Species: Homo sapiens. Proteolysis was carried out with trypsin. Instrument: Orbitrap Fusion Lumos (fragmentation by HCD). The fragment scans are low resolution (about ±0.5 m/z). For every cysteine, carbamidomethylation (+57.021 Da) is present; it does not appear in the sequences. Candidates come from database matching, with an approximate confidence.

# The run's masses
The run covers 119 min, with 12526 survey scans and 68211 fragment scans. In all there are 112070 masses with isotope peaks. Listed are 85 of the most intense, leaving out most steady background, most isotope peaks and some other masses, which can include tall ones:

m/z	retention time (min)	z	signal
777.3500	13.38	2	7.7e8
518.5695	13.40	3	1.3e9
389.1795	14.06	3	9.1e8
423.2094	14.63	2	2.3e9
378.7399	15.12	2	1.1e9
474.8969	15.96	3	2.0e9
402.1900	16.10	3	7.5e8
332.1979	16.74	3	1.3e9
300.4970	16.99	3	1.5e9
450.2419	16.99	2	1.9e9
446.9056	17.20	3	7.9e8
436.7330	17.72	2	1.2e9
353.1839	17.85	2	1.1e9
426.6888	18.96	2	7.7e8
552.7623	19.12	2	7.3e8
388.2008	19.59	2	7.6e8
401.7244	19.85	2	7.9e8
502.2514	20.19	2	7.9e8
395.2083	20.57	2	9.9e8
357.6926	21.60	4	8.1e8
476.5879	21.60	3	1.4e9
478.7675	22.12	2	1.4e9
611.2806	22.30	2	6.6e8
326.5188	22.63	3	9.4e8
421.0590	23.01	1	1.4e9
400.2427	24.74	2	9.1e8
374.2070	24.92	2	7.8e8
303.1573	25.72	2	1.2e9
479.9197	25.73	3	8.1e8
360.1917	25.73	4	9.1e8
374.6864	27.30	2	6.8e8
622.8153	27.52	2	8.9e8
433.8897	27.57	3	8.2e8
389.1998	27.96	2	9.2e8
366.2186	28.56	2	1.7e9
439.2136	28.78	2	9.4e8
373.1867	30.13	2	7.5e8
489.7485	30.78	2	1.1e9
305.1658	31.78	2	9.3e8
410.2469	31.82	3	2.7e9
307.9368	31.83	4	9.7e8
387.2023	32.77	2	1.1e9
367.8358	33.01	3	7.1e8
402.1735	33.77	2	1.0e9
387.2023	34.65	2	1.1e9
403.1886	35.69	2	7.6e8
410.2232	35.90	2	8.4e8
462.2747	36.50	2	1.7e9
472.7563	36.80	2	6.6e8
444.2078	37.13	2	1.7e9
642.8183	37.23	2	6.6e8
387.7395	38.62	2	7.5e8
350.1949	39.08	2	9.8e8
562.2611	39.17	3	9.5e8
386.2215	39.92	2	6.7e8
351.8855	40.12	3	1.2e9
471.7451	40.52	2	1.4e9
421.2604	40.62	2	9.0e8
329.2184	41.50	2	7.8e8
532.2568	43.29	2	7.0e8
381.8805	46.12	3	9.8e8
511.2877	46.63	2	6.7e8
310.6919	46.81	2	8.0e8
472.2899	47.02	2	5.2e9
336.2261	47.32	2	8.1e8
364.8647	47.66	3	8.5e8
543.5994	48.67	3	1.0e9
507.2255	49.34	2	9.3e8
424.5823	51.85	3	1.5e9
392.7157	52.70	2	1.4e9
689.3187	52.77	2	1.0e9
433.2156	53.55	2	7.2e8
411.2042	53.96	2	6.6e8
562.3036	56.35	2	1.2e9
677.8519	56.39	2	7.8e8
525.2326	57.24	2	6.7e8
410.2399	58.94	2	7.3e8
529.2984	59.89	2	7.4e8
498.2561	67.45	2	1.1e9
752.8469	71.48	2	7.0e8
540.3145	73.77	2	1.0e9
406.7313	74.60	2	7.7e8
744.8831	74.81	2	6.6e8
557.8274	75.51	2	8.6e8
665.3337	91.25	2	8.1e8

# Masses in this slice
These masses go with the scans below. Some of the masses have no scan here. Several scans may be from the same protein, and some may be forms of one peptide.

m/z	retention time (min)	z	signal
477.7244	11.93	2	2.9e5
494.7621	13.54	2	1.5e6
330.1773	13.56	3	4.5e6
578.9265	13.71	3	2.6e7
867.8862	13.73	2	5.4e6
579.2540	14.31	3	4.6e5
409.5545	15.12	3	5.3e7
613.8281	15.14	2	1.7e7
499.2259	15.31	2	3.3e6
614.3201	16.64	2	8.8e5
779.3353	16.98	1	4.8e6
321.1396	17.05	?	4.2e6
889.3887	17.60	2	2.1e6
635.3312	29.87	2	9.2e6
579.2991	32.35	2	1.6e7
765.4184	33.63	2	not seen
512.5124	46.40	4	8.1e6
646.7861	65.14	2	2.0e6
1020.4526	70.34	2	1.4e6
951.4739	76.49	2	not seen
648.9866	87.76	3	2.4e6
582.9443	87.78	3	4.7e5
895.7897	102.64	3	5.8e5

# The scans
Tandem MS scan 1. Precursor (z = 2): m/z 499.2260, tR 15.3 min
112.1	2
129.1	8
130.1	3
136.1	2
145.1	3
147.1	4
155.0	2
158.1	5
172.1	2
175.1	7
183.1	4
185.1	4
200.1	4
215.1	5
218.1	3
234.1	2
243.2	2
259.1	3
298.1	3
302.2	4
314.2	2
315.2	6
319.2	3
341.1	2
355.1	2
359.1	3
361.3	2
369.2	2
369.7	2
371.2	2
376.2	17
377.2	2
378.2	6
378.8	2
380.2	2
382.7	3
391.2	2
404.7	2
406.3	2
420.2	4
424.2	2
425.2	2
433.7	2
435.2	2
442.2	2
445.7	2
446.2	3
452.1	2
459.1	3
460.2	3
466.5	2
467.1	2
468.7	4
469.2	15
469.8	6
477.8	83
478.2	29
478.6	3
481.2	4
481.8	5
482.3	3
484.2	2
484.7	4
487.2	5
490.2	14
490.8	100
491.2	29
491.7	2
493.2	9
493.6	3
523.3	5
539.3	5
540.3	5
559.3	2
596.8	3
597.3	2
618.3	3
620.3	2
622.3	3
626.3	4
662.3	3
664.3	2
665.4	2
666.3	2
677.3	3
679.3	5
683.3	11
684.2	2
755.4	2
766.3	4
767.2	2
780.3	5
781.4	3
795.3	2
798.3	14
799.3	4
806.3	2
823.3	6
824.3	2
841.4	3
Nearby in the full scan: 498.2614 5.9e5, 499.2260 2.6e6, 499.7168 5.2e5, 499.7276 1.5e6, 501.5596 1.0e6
Ranking:
* (carb)-RDGSYGSGR (highly likely, 85%)
Fragment ions:
| m/z | ion |
|---|---|
| 175.1 | y1 |
| 319.2 | y3 |
| 376.2 | y4 |
| 539.3 | y5 |
| 626.3 | y6 |
| 683.3 | y7 |
| 798.3 | y8 |
| 200.1 | b1 |
| 315.2 | b2 |
| 459.1 | b4 |
| 622.3 | b5 |
| 679.3 | b6 |
| 766.3 | b7 |
| 823.3 | b8 |
| 158.1 | y1-NH3 |
| 215.1 | y2-NH3 |
| 302.2 | y3-NH3 |
| 665.4 | y7-H2O |
| 780.3 | y8-H2O |
| 298.1 | b2-NH3 |
| 355.1 | b3-NH3 |
| 442.2 | b4-NH3 |
| 662.3 | b6-NH3 |
| 490.2 | precursor-H2O++ |
| 377.2 | y4 isotope |
| 684.2 | y7 isotope |
| 767.2 | b7 isotope |
| 799.3 | y8 isotope |
| 824.3 | b8 isotope |

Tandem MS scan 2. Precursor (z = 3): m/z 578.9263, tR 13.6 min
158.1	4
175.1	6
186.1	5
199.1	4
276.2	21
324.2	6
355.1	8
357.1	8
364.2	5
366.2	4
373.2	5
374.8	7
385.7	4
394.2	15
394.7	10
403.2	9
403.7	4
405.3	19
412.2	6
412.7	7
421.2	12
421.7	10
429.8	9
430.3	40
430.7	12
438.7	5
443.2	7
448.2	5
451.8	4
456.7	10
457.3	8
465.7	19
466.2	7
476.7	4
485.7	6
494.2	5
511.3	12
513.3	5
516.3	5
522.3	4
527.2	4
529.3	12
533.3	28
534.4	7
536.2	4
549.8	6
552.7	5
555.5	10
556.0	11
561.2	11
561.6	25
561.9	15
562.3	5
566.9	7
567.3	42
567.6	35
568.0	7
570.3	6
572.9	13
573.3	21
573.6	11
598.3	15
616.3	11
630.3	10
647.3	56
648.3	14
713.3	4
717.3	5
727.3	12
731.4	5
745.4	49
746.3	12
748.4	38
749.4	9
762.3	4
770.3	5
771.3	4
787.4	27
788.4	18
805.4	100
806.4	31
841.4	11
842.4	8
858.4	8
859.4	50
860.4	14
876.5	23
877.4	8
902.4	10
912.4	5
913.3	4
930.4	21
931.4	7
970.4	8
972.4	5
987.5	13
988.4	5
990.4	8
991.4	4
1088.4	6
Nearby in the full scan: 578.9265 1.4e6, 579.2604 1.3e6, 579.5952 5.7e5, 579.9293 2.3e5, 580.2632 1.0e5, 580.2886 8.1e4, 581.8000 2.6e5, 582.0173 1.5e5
Ranking:
* EGRGESENAGTNQETR (almost certain, 99%)
Fragment ions:
| m/z | ion |
|---|---|
| 175.1 | y1 |
| 276.2 | y2 |
| 405.3 | y3 |
| 533.3 | y4 |
| 647.3 | y5 |
| 748.4 | y6 |
| 805.4 | y7 |
| 403.2 | y7++ |
| 876.5 | y8 |
| 438.7 | y8++ |
| 990.4 | y9 |
| 529.3 | b5 |
| 616.3 | b6 |
| 745.4 | b7 |
| 373.2 | b7++ |
| 859.4 | b8 |
| 430.3 | b8++ |
| 930.4 | b9 |
| 465.7 | b9++ |
| 987.5 | b10 |
| 494.2 | b10++ |
| 1088.4 | b11 |
| 158.1 | y1-NH3 |
| 516.3 | y4-NH3 |
| 630.3 | y5-NH3 |
| 731.4 | y6-NH3 |
| 787.4 | y7-H2O |
| 858.4 | y8-H2O |
| 511.3 | b5-H2O |
| 598.3 | b6-H2O |
| 727.3 | b7-H2O |
| 841.4 | b8-H2O |
| 421.2 | b8-H2O++ |
| 912.4 | b9-H2O |
| 456.7 | b9-H2O++ |
| 573.3 | precursor-H2O+++ |
| 534.4 | y4 isotope |
| 648.3 | y5 isotope |
| 746.3 | b7 isotope |
| 749.4 | y6 isotope |
| 806.4 | y7 isotope |
| 860.4 | b8 isotope |
| 877.4 | y8 isotope |
| 931.4 | b9 isotope |
| 988.4 | b10 isotope |
| 991.4 | y9 isotope |

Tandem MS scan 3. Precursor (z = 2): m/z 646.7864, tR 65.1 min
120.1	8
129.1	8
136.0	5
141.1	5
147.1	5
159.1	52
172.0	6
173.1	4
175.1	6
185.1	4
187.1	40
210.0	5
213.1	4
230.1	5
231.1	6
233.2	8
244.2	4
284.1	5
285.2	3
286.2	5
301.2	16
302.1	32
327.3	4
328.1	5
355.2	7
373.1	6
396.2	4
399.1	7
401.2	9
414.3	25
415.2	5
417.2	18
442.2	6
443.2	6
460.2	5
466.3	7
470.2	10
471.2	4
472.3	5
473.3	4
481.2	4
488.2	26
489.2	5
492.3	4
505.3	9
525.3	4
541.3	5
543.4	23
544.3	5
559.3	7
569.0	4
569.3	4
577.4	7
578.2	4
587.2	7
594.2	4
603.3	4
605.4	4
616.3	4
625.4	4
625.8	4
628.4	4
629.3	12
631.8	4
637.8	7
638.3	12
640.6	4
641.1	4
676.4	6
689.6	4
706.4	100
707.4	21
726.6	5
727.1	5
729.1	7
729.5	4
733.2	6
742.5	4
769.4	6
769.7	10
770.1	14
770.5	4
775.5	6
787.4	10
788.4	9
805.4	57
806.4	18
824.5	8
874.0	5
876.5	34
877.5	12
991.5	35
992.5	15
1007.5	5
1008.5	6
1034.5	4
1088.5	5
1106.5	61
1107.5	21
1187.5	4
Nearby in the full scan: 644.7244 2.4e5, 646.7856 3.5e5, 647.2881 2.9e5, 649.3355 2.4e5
Ranking:
* DADDAVYELN(-nh3)GK (more likely than not, 75%)
Fragment ions:
| m/z | ion |
|---|---|
| 147.1 | y1 |
| 301.2 | y3 |
| 414.3 | y4 |
| 543.4 | y5 |
| 706.4 | y6 |
| 805.4 | y7 |
| 876.5 | y8 |
| 991.5 | y9 |
| 1106.5 | y10 |
| 187.1 | b2 |
| 302.1 | b3 |
| 417.2 | b4 |
| 488.2 | b5 |
| 587.2 | b6 |
| 992.5 | b9 |
| 129.1 | y1-H2O |
| 396.2 | y4-H2O |
| 525.3 | y5-H2O |
| 787.4 | y7-H2O |
| 1088.5 | y10-H2O |
| 399.1 | b4-H2O |
| 470.2 | b5-H2O |
| 569.3 | b6-H2O |
| 159.1 | a2 |
| 460.2 | a5 |
| 559.3 | a6 |
| 136.0 | immonium Y |
| 415.2 | y4 isotope |
| 471.2 | b5-H2O isotope |
| 489.2 | b5 isotope |
| 544.3 | y5 isotope |
| 707.4 | y6 isotope |
| 806.4 | y7 isotope |
| 877.5 | y8 isotope |
| 1107.5 | y10 isotope |

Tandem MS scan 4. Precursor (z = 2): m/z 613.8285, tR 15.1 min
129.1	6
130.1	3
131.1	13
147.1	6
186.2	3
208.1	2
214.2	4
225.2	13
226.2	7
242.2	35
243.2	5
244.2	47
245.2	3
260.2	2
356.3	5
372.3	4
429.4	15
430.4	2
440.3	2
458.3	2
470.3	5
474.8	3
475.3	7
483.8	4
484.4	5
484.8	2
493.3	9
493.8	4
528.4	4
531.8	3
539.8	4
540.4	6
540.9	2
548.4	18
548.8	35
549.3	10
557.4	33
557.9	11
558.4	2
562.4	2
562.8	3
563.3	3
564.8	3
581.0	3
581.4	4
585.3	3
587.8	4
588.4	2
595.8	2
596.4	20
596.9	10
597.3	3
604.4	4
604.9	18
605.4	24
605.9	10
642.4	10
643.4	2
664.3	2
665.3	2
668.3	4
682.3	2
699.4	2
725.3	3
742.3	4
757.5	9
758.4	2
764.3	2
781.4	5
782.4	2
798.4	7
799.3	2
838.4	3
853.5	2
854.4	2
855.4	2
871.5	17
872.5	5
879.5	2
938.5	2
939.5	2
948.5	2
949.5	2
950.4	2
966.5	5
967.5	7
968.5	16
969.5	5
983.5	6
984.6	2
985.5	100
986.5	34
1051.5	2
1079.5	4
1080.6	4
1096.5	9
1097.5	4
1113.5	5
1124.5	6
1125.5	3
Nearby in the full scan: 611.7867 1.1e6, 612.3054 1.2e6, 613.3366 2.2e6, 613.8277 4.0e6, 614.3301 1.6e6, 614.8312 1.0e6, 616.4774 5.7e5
Ranking:
* IQNNDNVGKPK (almost certain, 99%)
Fragment ions:
| m/z | ion |
|---|---|
| 147.1 | y1 |
| 244.2 | y2 |
| 372.3 | y3 |
| 429.4 | y4 |
| 528.4 | y5 |
| 642.4 | y6 |
| 757.5 | y7 |
| 871.5 | y8 |
| 985.5 | y9 |
| 493.3 | y9++ |
| 1113.5 | y10 |
| 557.4 | y10++ |
| 242.2 | b2 |
| 356.3 | b3 |
| 470.3 | b4 |
| 585.3 | b5 |
| 699.4 | b6 |
| 798.4 | b7 |
| 983.5 | b9 |
| 1080.6 | b10 |
| 129.1 | y1-H2O |
| 853.5 | y8-H2O |
| 854.4 | y8-NH3 |
| 967.5 | y9-H2O |
| 968.5 | y9-NH3 |
| 1096.5 | y10-NH3 |
| 548.4 | y10-H2O++ |
| 225.2 | b2-NH3 |
| 682.3 | b6-NH3 |
| 781.4 | b7-NH3 |
| 838.4 | b8-NH3 |
| 966.5 | b9-NH3 |
| 214.2 | a2 |
| 604.9 | precursor-H2O++ |
| 430.4 | y4 isotope |
| 643.4 | y6 isotope |
| 758.4 | y7 isotope |
| 782.4 | b7-NH3 isotope |
| 799.3 | b7 isotope |
| 872.5 | y8 isotope |
| 969.5 | y9-NH3 isotope |
| 984.6 | b9 isotope |
| 986.5 | y9 isotope |
| 1097.5 | y10-NH3 isotope |

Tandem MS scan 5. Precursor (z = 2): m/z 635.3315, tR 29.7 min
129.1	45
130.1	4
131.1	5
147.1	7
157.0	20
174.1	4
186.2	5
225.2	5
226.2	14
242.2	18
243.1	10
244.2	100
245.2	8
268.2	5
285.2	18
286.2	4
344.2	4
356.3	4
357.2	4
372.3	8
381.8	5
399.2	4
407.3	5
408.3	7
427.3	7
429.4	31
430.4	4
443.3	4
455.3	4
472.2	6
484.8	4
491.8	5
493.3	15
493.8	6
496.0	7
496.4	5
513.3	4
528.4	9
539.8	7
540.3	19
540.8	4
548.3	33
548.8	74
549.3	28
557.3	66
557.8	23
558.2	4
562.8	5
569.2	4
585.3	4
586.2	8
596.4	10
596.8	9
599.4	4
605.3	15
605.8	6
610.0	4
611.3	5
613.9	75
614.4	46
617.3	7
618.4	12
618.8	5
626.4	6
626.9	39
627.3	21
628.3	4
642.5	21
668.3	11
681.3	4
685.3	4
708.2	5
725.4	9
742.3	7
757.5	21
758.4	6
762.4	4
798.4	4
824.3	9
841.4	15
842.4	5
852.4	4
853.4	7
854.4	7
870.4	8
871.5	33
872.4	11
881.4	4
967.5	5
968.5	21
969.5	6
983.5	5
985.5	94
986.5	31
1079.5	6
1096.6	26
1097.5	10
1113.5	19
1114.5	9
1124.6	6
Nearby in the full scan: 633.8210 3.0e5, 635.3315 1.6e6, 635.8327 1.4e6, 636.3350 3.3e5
Ranking:
* (carb)-IQNNDNVGKPK (about even, 50%)
Fragment ions:
| m/z | ion |
|---|---|
| 147.1 | y1 |
| 244.2 | y2 |
| 372.3 | y3 |
| 429.4 | y4 |
| 528.4 | y5 |
| 642.5 | y6 |
| 757.5 | y7 |
| 871.5 | y8 |
| 985.5 | y9 |
| 493.3 | y9++ |
| 1113.5 | y10 |
| 557.3 | y10++ |
| 157.0 | b1 |
| 285.2 | b2 |
| 399.2 | b3 |
| 513.3 | b4 |
| 742.3 | b6 |
| 841.4 | b7 |
| 226.2 | y2-H2O |
| 853.4 | y8-H2O |
| 967.5 | y9-H2O |
| 968.5 | y9-NH3 |
| 1096.6 | y10-NH3 |
| 548.3 | y10-H2O++ |
| 268.2 | b2-NH3 |
| 611.3 | b5-NH3 |
| 725.4 | b6-NH3 |
| 824.3 | b7-NH3 |
| 881.4 | b8-NH3 |
| 129.1 | a1 |
| 870.4 | a8 |
| 626.4 | precursor-H2O++ |
| 430.4 | y4 isotope |
| 758.4 | y7 isotope |
| 842.4 | b7 isotope |
| 872.4 | y8 isotope |
| 969.5 | y9-NH3 isotope |
| 986.5 | y9 isotope |
| 1097.5 | y10-NH3 isotope |
| 1114.5 | y10 isotope |

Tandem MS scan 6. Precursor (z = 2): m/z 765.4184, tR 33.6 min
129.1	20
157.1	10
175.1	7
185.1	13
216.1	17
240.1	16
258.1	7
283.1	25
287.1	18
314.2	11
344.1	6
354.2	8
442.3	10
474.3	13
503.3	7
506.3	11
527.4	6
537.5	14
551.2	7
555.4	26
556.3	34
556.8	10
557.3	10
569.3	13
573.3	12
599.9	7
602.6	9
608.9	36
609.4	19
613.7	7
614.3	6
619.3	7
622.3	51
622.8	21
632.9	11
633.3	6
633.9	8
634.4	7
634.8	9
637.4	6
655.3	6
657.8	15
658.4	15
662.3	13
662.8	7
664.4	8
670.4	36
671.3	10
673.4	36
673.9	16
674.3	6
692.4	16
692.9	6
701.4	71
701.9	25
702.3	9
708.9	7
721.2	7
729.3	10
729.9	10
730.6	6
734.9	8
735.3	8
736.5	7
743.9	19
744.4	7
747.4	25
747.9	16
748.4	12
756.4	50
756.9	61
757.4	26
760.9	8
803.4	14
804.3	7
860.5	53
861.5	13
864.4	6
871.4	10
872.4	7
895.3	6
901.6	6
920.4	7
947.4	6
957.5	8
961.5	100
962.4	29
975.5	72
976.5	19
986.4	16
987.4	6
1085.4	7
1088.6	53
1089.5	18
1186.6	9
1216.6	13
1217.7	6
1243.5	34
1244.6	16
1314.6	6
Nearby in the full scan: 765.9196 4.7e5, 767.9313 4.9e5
Ranking:
* ALEKLDGTEVNGRK (almost certain, 99%)
Fragment ions:
| m/z | ion |
|---|---|
| 474.3 | y4 |
| 573.3 | y5 |
| 803.4 | y7 |
| 860.5 | y8 |
| 975.5 | y9 |
| 1088.6 | y10 |
| 1216.6 | y11 |
| 608.9 | y11++ |
| 673.4 | y12++ |
| 729.9 | y13++ |
| 185.1 | b2 |
| 314.2 | b3 |
| 442.3 | b4 |
| 555.4 | b5 |
| 670.4 | b6 |
| 692.4 | b13++ |
| 129.1 | y1-H2O |
| 556.3 | y5-NH3 |
| 599.9 | y11-H2O++ |
| 537.5 | b5-H2O |
| 157.1 | a2 |
| 527.4 | a5 |
| 756.9 | precursor-H2O++ |
| 671.3 | b6 isotope |
| 804.3 | y7 isotope |
| 861.5 | y8 isotope |
| 976.5 | y9 isotope |
| 1089.5 | y10 isotope |
| 1217.7 | y11 isotope |

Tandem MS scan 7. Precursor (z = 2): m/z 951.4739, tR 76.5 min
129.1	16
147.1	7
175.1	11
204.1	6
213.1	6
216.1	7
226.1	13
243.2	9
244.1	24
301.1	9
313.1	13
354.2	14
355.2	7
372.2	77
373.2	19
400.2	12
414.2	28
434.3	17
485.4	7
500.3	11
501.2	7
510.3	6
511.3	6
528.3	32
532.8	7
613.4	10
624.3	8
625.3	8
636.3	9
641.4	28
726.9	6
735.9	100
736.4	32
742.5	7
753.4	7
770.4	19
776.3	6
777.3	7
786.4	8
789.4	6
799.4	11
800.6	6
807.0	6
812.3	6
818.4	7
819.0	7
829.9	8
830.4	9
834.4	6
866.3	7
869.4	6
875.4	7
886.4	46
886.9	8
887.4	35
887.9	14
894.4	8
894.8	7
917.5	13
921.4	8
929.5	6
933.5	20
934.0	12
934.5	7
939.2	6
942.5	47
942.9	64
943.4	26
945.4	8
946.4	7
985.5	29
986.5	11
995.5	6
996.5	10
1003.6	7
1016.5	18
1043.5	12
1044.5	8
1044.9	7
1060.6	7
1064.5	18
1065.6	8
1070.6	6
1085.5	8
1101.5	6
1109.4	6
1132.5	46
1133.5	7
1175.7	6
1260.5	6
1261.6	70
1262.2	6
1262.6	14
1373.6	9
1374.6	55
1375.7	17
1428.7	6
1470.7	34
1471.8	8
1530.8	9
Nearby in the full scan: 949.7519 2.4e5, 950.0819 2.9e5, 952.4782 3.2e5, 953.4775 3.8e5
Ranking:
* KNEGVIEFVSYSDMKR (almost certain, 99%)
Fragment ions:
| m/z | ion |
|---|---|
| 175.1 | y1 |
| 434.3 | y3 |
| 636.3 | y5 |
| 799.4 | y6 |
| 886.4 | y7 |
| 985.5 | y8 |
| 1132.5 | y9 |
| 1261.6 | y10 |
| 1374.6 | y11 |
| 1530.8 | y13 |
| 830.4 | y14++ |
| 887.9 | y15++ |
| 243.2 | b2 |
| 372.2 | b3 |
| 528.3 | b5 |
| 641.4 | b6 |
| 770.4 | b7 |
| 917.5 | b8 |
| 1016.5 | b9 |
| 869.4 | y7-NH3 |
| 226.1 | b2-NH3 |
| 354.2 | b3-H2O |
| 510.3 | b5-H2O |
| 624.3 | b6-NH3 |
| 753.4 | b7-NH3 |
| 1085.5 | b10-H2O |
| 500.3 | a5 |
| 613.4 | a6 |
| 742.5 | a7 |
| 942.9 | precursor-H2O++ |
| 373.2 | b3 isotope |
| 986.5 | y8 isotope |
| 1133.5 | y9 isotope |
| 1375.7 | y11 isotope |

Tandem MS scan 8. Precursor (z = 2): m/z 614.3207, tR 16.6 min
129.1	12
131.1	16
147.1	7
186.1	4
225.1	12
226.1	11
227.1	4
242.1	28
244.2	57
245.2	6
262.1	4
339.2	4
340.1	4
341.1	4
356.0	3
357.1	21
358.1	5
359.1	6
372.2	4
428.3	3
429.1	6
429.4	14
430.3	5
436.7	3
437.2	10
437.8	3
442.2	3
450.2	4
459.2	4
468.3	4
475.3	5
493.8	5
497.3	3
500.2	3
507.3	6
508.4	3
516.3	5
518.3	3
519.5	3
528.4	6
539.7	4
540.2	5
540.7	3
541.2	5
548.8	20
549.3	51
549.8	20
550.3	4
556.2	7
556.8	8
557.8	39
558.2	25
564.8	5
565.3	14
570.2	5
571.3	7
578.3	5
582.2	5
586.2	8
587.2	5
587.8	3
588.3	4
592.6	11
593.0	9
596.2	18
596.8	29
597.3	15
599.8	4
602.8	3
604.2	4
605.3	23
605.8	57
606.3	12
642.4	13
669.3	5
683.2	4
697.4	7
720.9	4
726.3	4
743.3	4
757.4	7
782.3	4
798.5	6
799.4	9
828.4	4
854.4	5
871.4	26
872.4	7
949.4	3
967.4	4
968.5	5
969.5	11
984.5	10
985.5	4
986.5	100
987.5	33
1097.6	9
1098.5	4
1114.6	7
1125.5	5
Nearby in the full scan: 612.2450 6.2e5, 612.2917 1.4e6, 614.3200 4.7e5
Against scan 4, this peptide measures about 0.98 Da heavier. The peaks in common include that scan's y2, y3, y4, y5, y6, y7, y8 and y10++.
Ranking:
* IQN(deam)NDNVGKPK (highly likely, 95%)
* IQNN(deam)DNVGKPK (less likely, 5%)
Fragment ions (top candidate):
| m/z | ion |
|---|---|
| 147.1 | y1 |
| 244.2 | y2 |
| 372.2 | y3 |
| 429.4 | y4 |
| 528.4 | y5 |
| 642.4 | y6 |
| 757.4 | y7 |
| 871.4 | y8 |
| 986.5 | y9 |
| 1114.6 | y10 |
| 557.8 | y10++ |
| 242.1 | b2 |
| 357.1 | b3 |
| 586.2 | b5 |
| 799.4 | b7 |
| 984.5 | b9 |
| 129.1 | y1-H2O |
| 854.4 | y8-NH3 |
| 968.5 | y9-H2O |
| 969.5 | y9-NH3 |
| 1097.6 | y10-NH3 |
| 548.8 | y10-H2O++ |
| 225.1 | b2-NH3 |
| 339.2 | b3-H2O |
| 340.1 | b3-NH3 |
| 683.2 | b6-NH3 |
| 782.3 | b7-NH3 |
| 967.4 | b9-NH3 |
| 828.4 | a8 |
| 605.8 | precursor-H2O++ |
| 358.1 | b3 isotope |
| 430.3 | y4 isotope |
| 872.4 | y8 isotope |
| 985.5 | b9 isotope |
| 987.5 | y9 isotope |
| 1098.5 | y10-NH3 isotope |

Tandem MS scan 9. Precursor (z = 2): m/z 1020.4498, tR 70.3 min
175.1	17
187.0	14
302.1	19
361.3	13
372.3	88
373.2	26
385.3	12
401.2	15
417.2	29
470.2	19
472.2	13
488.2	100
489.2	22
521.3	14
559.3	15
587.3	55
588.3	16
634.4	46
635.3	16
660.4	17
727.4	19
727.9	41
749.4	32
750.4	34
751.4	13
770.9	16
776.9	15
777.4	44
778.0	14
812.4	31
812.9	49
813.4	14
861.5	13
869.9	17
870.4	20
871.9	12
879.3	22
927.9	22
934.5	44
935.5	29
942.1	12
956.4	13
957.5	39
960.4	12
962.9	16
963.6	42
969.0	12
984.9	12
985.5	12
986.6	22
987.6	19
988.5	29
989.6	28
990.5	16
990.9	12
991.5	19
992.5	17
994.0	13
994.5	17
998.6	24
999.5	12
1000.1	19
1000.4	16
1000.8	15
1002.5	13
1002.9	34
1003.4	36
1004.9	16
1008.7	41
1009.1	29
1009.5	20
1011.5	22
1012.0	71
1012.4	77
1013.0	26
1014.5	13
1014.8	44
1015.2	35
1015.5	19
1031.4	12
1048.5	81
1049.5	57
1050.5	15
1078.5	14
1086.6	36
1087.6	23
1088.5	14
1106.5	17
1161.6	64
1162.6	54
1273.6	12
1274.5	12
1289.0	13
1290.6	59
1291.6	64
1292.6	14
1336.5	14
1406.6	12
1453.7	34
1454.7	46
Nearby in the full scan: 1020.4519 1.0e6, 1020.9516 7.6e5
Ranking:
* DADDAVYELNGKDLCGER (almost certain, 99%)
Fragment ions:
| m/z | ion |
|---|---|
| 175.1 | y1 |
| 361.3 | y3 |
| 521.3 | y4 |
| 634.4 | y5 |
| 749.4 | y6 |
| 934.5 | y8 |
| 1048.5 | y9 |
| 1161.6 | y10 |
| 1290.6 | y11 |
| 1453.7 | y12 |
| 727.4 | y12++ |
| 776.9 | y13++ |
| 812.4 | y14++ |
| 869.9 | y15++ |
| 962.9 | y17++ |
| 187.0 | b2 |
| 302.1 | b3 |
| 417.2 | b4 |
| 488.2 | b5 |
| 587.3 | b6 |
| 750.4 | b7 |
| 879.3 | b8 |
| 1106.5 | b10 |
| 1291.6 | b12 |
| 1406.6 | b13 |
| 470.2 | b5-H2O |
| 1273.6 | b12-H2O |
| 559.3 | a6 |
| 1078.5 | a10 |
| 1011.5 | precursor-H2O++ |
| 489.2 | b5 isotope |
| 588.3 | b6 isotope |
| 635.3 | y5 isotope |
| 751.4 | b7 isotope |
| 935.5 | y8 isotope |
| 1049.5 | y9 isotope |
| 1162.6 | y10 isotope |
| 1292.6 | b12 isotope |

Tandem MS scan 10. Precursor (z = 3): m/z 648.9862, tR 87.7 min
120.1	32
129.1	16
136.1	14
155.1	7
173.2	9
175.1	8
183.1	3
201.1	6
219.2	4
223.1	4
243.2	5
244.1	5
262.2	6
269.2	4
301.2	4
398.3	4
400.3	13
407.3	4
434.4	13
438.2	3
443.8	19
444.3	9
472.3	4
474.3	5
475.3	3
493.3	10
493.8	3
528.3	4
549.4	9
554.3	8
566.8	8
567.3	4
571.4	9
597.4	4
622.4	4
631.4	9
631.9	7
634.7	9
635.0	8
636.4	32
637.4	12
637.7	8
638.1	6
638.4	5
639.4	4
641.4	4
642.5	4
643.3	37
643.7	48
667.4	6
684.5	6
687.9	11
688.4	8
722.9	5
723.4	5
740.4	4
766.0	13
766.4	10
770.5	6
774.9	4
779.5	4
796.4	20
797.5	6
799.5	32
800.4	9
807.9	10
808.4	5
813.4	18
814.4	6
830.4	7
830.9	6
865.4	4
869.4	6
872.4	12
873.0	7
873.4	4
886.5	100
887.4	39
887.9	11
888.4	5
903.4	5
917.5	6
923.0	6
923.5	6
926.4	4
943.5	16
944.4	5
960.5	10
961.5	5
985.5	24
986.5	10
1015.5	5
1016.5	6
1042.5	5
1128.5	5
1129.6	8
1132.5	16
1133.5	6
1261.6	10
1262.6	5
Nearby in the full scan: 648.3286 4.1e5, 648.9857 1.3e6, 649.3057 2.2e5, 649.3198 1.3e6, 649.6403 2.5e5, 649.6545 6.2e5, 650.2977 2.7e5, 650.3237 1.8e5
Relative to scan 7, this peptide measures about 43.00 Da heavier. Recurring here: scan 7's y5, y6, y7, y8, y9, y10, y14++ and y15++. Shifted by that mass: that scan's b5 to 571.4, b6 to 684.5, b7 to 813.4, b8 to 960.5.
Ranking:
* (carb)-KNEGVIEFVSYSDMKR (more likely than not, 80%)
Fragment ions:
| m/z | ion |
|---|---|
| 175.1 | y1 |
| 434.4 | y3 |
| 549.4 | y4 |
| 636.4 | y5 |
| 799.5 | y6 |
| 400.3 | y6++ |
| 886.5 | y7 |
| 443.8 | y7++ |
| 985.5 | y8 |
| 493.3 | y8++ |
| 1132.5 | y9 |
| 566.8 | y9++ |
| 1261.6 | y10 |
| 631.4 | y10++ |
| 687.9 | y11++ |
| 766.0 | y13++ |
| 830.4 | y14++ |
| 887.9 | y15++ |
| 472.3 | b4 |
| 571.4 | b5 |
| 684.5 | b6 |
| 813.4 | b7 |
| 960.5 | b8 |
| 269.2 | b2-NH3 |
| 667.4 | b6-NH3 |
| 796.4 | b7-NH3 |
| 554.3 | b5-NH3 or y14+++ |
| 643.3 | precursor-H2O+++ |
| 120.1 | immonium F |
| 136.1 | immonium Y |
| 637.4 | y5 isotope |
| 797.5 | b7-NH3 isotope |
| 800.4 | y6 isotope |
| 814.4 | b7 isotope |
| 887.4 | y7 isotope |
| 961.5 | b8 isotope |
| 986.5 | y8 isotope |
| 1133.5 | y9 isotope |
| 1262.6 | y10 isotope |

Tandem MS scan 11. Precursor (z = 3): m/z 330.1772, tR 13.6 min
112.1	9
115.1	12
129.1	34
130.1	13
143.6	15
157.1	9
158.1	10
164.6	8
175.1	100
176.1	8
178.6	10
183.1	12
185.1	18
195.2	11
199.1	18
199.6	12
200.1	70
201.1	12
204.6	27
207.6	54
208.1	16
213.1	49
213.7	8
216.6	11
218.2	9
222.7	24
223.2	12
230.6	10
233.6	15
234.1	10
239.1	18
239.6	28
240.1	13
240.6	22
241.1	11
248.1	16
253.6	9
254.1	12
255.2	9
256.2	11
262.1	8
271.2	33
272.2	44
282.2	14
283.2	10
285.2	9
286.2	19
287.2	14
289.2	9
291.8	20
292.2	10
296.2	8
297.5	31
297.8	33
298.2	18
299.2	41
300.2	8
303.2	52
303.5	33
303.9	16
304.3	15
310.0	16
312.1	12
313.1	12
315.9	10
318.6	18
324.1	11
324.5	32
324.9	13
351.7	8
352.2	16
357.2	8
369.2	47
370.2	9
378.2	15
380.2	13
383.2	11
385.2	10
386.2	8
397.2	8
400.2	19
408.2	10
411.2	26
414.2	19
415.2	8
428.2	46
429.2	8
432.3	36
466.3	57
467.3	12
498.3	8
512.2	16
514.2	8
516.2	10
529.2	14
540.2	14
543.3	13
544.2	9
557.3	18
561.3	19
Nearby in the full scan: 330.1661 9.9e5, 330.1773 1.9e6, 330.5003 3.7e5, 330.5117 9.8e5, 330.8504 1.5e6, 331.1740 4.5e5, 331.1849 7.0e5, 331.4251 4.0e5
Ranking:
* (carb)-RVEEEKR (highly likely, 90%)
Fragment ions:
| m/z | ion |
|---|---|
| 175.1 | y1 |
| 303.2 | y2 |
| 432.3 | y3 |
| 561.3 | y4 |
| 200.1 | b1 |
| 299.2 | b2 |
| 428.2 | b3 |
| 557.3 | b4 |
| 271.2 | a2 |
| 400.2 | a3 |
| 324.5 | precursor-H2O+++ |
| 429.2 | b3 isotope |

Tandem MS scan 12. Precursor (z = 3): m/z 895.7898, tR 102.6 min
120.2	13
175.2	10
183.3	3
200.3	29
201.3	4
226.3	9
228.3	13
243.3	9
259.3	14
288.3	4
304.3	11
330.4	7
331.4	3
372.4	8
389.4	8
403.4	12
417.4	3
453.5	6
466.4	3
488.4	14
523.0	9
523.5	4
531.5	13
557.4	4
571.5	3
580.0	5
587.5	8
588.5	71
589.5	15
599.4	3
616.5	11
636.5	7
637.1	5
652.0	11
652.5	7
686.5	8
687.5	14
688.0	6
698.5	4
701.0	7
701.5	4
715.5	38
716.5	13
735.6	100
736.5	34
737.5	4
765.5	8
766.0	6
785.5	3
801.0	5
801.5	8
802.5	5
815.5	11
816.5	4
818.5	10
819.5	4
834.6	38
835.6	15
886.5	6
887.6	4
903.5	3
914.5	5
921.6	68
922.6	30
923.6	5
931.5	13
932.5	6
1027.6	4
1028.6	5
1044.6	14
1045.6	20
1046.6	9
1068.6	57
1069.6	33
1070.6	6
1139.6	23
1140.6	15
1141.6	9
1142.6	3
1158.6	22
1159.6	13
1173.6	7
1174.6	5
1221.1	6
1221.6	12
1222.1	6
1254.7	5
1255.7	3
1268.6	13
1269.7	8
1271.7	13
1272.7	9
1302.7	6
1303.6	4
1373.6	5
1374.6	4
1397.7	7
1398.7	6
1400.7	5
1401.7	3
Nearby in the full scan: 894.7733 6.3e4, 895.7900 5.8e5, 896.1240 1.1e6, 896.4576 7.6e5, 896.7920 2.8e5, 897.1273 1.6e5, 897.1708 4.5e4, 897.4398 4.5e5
Ranking: no reliable match

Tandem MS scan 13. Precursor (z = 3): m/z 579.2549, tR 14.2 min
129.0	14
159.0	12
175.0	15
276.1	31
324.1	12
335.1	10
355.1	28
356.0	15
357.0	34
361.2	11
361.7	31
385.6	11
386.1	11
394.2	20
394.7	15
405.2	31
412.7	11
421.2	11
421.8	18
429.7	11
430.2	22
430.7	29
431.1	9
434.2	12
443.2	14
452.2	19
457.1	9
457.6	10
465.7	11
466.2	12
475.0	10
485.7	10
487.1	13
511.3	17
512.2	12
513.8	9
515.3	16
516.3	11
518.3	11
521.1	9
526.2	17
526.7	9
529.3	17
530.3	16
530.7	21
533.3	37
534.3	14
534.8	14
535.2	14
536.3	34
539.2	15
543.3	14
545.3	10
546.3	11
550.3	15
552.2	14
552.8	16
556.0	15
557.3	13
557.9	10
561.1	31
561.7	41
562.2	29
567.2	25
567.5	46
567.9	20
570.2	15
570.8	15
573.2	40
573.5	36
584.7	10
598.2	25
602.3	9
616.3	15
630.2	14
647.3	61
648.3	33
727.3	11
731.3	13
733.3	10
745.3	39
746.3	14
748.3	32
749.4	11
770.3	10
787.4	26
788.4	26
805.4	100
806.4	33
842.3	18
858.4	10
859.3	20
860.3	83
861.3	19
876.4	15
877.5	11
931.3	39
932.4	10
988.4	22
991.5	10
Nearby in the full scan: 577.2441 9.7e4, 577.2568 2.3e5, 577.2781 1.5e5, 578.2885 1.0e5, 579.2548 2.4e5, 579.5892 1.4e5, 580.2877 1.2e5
Compared with scan 2, this peptide measures about 0.99 Da heavier. The peaks in common include that scan's y1, y2, y3, y4, y5, y6, y7 and y8.
Ranking:
* EGRGESEN(deam)AGTNQETR (almost certain, 98%)
Fragment ions:
| m/z | ion |
|---|---|
| 175.0 | y1 |
| 276.1 | y2 |
| 405.2 | y3 |
| 533.3 | y4 |
| 647.3 | y5 |
| 748.3 | y6 |
| 805.4 | y7 |
| 876.4 | y8 |
| 991.5 | y9 |
| 561.1 | y10++ |
| 529.3 | b5 |
| 616.3 | b6 |
| 745.3 | b7 |
| 860.3 | b8 |
| 430.7 | b8++ |
| 931.3 | b9 |
| 466.2 | b9++ |
| 988.4 | b10 |
| 545.3 | b11++ |
| 602.3 | b12++ |
| 515.3 | y4-H2O |
| 630.2 | y5-NH3 |
| 787.4 | y7-H2O |
| 788.4 | y7-NH3 |
| 598.2 | b6-H2O |
| 727.3 | b7-H2O |
| 842.3 | b8-H2O |
| 159.0 | a2 |
| 536.3 | y15+++ or b11-H2O++ |
| 573.2 | precursor-H2O+++ |
| 534.3 | y4 isotope |
| 648.3 | y5 isotope |
| 746.3 | b7 isotope |
| 749.4 | y6 isotope |
| 806.4 | y7 isotope |
| 861.3 | b8 isotope |
| 932.4 | b9 isotope |

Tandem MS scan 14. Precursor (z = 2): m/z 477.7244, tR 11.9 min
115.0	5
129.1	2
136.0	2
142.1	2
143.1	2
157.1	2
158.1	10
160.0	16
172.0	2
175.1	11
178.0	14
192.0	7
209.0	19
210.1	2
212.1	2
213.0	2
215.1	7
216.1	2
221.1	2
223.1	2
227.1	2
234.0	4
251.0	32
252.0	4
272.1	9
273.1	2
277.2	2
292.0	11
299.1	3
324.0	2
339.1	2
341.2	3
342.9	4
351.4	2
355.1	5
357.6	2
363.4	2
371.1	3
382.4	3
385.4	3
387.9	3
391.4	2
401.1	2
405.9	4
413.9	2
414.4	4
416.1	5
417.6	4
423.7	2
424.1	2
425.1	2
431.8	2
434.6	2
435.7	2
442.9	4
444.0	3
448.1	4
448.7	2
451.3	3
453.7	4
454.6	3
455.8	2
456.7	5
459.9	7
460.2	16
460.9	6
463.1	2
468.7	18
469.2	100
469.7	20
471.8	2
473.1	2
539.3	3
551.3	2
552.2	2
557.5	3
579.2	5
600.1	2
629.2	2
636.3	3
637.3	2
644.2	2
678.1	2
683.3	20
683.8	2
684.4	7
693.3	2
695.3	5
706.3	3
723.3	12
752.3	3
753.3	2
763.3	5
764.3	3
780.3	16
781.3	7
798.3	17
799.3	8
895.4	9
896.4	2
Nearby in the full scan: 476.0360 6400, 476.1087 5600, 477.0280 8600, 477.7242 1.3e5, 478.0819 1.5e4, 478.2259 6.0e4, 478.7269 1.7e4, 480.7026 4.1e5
Against scan 1, the neutral mass is about 43.00 Da lighter. Recurring here: scan 1's y1, y5, y7 and y8. Shifted by that mass: that scan's b2 to 272.1, b4 to 416.1, b5 to 579.2, b6 to 636.3, b7 to 723.3.
Ranking:
* RDGSYGSGR (almost certain, 99%)
Fragment ions:
| m/z | ion |
|---|---|
| 175.1 | y1 |
| 539.3 | y5 |
| 683.3 | y7 |
| 798.3 | y8 |
| 272.1 | b2 |
| 416.1 | b4 |
| 579.2 | b5 |
| 636.3 | b6 |
| 723.3 | b7 |
| 780.3 | b8 |
| 157.1 | y1-H2O |
| 158.1 | y1-NH3 |
| 215.1 | y2-NH3 |
| 706.3 | b7-NH3 |
| 763.3 | b8-NH3 |
| 129.1 | a1 |
| 695.3 | a7 |
| 752.3 | a8 |
| 468.7 | precursor-H2O++ |
| 469.7 | precursor-NH3++ |
| 799.3 | y8 isotope |

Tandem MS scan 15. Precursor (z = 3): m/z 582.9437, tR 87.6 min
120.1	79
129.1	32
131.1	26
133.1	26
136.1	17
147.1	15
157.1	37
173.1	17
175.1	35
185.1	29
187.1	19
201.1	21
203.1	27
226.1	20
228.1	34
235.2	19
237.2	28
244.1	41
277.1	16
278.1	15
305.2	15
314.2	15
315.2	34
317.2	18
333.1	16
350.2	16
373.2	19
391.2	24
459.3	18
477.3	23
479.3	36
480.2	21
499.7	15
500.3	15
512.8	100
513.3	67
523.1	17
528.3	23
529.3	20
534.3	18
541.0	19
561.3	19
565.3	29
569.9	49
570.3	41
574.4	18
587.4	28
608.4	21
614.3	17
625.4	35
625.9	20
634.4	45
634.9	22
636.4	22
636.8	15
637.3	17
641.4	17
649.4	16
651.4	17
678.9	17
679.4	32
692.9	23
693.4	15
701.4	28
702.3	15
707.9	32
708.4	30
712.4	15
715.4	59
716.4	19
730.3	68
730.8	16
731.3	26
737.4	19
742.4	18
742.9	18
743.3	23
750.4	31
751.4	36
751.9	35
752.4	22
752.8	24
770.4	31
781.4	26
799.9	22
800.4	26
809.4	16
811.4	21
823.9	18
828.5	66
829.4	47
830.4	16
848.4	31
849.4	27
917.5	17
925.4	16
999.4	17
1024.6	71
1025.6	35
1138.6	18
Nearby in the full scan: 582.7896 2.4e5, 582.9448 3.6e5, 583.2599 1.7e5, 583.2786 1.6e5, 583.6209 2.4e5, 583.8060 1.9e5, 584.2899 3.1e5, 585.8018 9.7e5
Ranking:
* KNEGVIEFVSYSDMK isolated at M+1 (about even, 55%)
* KN(deam)EGVIEFVSYSDMK (less likely, 10%)
Fragment ions (top candidate):
| m/z | ion |
|---|---|
| 147.1 | y1 |
| 730.3 | y6 |
| 809.4 | y14++ |
| 528.3 | b5 |
| 641.4 | b6 |
| 770.4 | b7 |
| 917.5 | b8 |
| 459.3 | b8++ |
| 129.1 | y1-H2O |
| 226.1 | b2-NH3 |
| 800.4 | b14++ or y14-H2O++ |
| 120.1 | immonium F |
| 136.1 | immonium Y |

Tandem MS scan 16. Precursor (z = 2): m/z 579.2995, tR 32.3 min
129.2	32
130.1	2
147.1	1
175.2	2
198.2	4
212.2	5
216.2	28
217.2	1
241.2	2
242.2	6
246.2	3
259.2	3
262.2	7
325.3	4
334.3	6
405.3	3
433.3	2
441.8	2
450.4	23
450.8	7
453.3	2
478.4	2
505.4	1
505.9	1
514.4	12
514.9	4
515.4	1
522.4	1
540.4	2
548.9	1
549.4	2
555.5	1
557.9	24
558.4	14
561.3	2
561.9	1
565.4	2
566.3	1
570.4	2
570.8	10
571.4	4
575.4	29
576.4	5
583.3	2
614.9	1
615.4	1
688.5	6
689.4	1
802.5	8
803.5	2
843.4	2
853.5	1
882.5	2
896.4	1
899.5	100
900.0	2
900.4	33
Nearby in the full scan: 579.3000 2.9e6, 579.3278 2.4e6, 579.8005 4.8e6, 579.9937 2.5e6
Ranking:
* (carb)-SKPNLPSESR (highly likely, 85%)
Fragment ions:
| m/z | ion |
|---|---|
| 262.2 | y2 |
| 575.4 | y5 |
| 688.5 | y6 |
| 802.5 | y7 |
| 899.5 | y8 |
| 450.4 | y8++ |
| 514.4 | y9++ |
| 259.2 | b2 |
| 558.4 | y5-NH3 |
| 242.2 | b2-NH3 |
| 453.3 | b4-NH3 |
| 570.4 | precursor-H2O++ |
| 576.4 | y5 isotope |
| 689.4 | y6 isotope |
| 803.5 | y7 isotope |

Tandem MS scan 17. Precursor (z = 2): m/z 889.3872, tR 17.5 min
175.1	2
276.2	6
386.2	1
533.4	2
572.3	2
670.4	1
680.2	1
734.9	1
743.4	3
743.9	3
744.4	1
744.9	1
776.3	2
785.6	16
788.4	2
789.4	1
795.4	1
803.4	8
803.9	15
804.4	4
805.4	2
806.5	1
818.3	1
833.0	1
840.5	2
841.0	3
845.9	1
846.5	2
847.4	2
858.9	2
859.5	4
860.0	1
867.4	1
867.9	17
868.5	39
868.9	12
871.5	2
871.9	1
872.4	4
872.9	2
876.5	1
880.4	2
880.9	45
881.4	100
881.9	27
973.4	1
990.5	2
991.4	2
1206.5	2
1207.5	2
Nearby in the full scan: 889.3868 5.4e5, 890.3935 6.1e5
Compared with scan 2, this peptide measures about 43.00 Da heavier. The peaks in common include scan 2's y1, y2 and y9.
Ranking:
* (carb)-EGRGESENAGTNQETR (more likely than not, 70%)
Fragment ions:
| m/z | ion |
|---|---|
| 175.1 | y1 |
| 276.2 | y2 |
| 990.5 | y9 |
| 1206.5 | y11 |
| 803.4 | y15++ |
| 859.5 | y8-NH3 |
| 880.4 | precursor-H2O++ |
| 991.4 | y9 isotope |
| 1207.5 | y11 isotope |

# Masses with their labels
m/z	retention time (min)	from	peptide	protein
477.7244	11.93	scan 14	RDGSYGSGR	SRSF4
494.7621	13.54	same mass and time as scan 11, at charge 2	(carb)-RVEEEKR	SRSF4 (or a close relative)
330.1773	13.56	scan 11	(carb)-RVEEEKR	SRSF4 (or a close relative)
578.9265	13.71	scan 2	EGRGESENAGTNQETR	SRSF4
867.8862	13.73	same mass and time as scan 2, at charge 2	EGRGESENAGTNQETR	SRSF4
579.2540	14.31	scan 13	EGRGESEN(deam)AGTNQETR	SRSF4
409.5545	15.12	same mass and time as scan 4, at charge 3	IQNNDNVGKPK	SRSF4
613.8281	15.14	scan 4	IQNNDNVGKPK	SRSF4
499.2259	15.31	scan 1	(carb)-RDGSYGSGR	SRSF4
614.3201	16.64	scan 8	IQN(deam)NDNVGKPK (site uncertain)	SRSF4
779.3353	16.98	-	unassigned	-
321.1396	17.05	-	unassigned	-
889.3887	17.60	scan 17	(carb)-EGRGESENAGTNQETR (uncertain)	SRSF4, if the peptide is right
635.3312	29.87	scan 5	(carb)-IQNNDNVGKPK (only a guess)	SRSF4, if the peptide is right
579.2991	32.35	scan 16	(carb)-SKPNLPSESR	SRSF4
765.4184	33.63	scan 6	ALEKLDGTEVNGRK	SRSF4
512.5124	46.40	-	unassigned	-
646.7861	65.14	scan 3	DADDAVYELN(-nh3)GK (uncertain)	SRSF4 (or a close relative), if the peptide is right
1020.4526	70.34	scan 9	DADDAVYELNGKDLCGER	SRSF4
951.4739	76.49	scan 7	KNEGVIEFVSYSDMKR	SRSF4
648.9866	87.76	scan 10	(carb)-KNEGVIEFVSYSDMKR (uncertain)	SRSF4, if the peptide is right
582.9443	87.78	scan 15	KNEGVIEFVSYSDMK isolated at M+1 (uncertain)	SRSF4, if the peptide is right
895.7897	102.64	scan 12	unassigned	-

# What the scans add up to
- Scans 1, 2, 4, 6, 7, 8, 9, 11, 13, 14 and 16: 8 peptides of Serine/arginine-rich splicing factor 4 (SRSF4, Q08170). These scans cover residues 47-64, 75-83, 140-169, 277-287, 308-314, 426-441 and 450-459 of its 494 residues. 1 of the peptides could also come from a close relative. Scans 3, 5, 10, 15 and 17 may belong here too.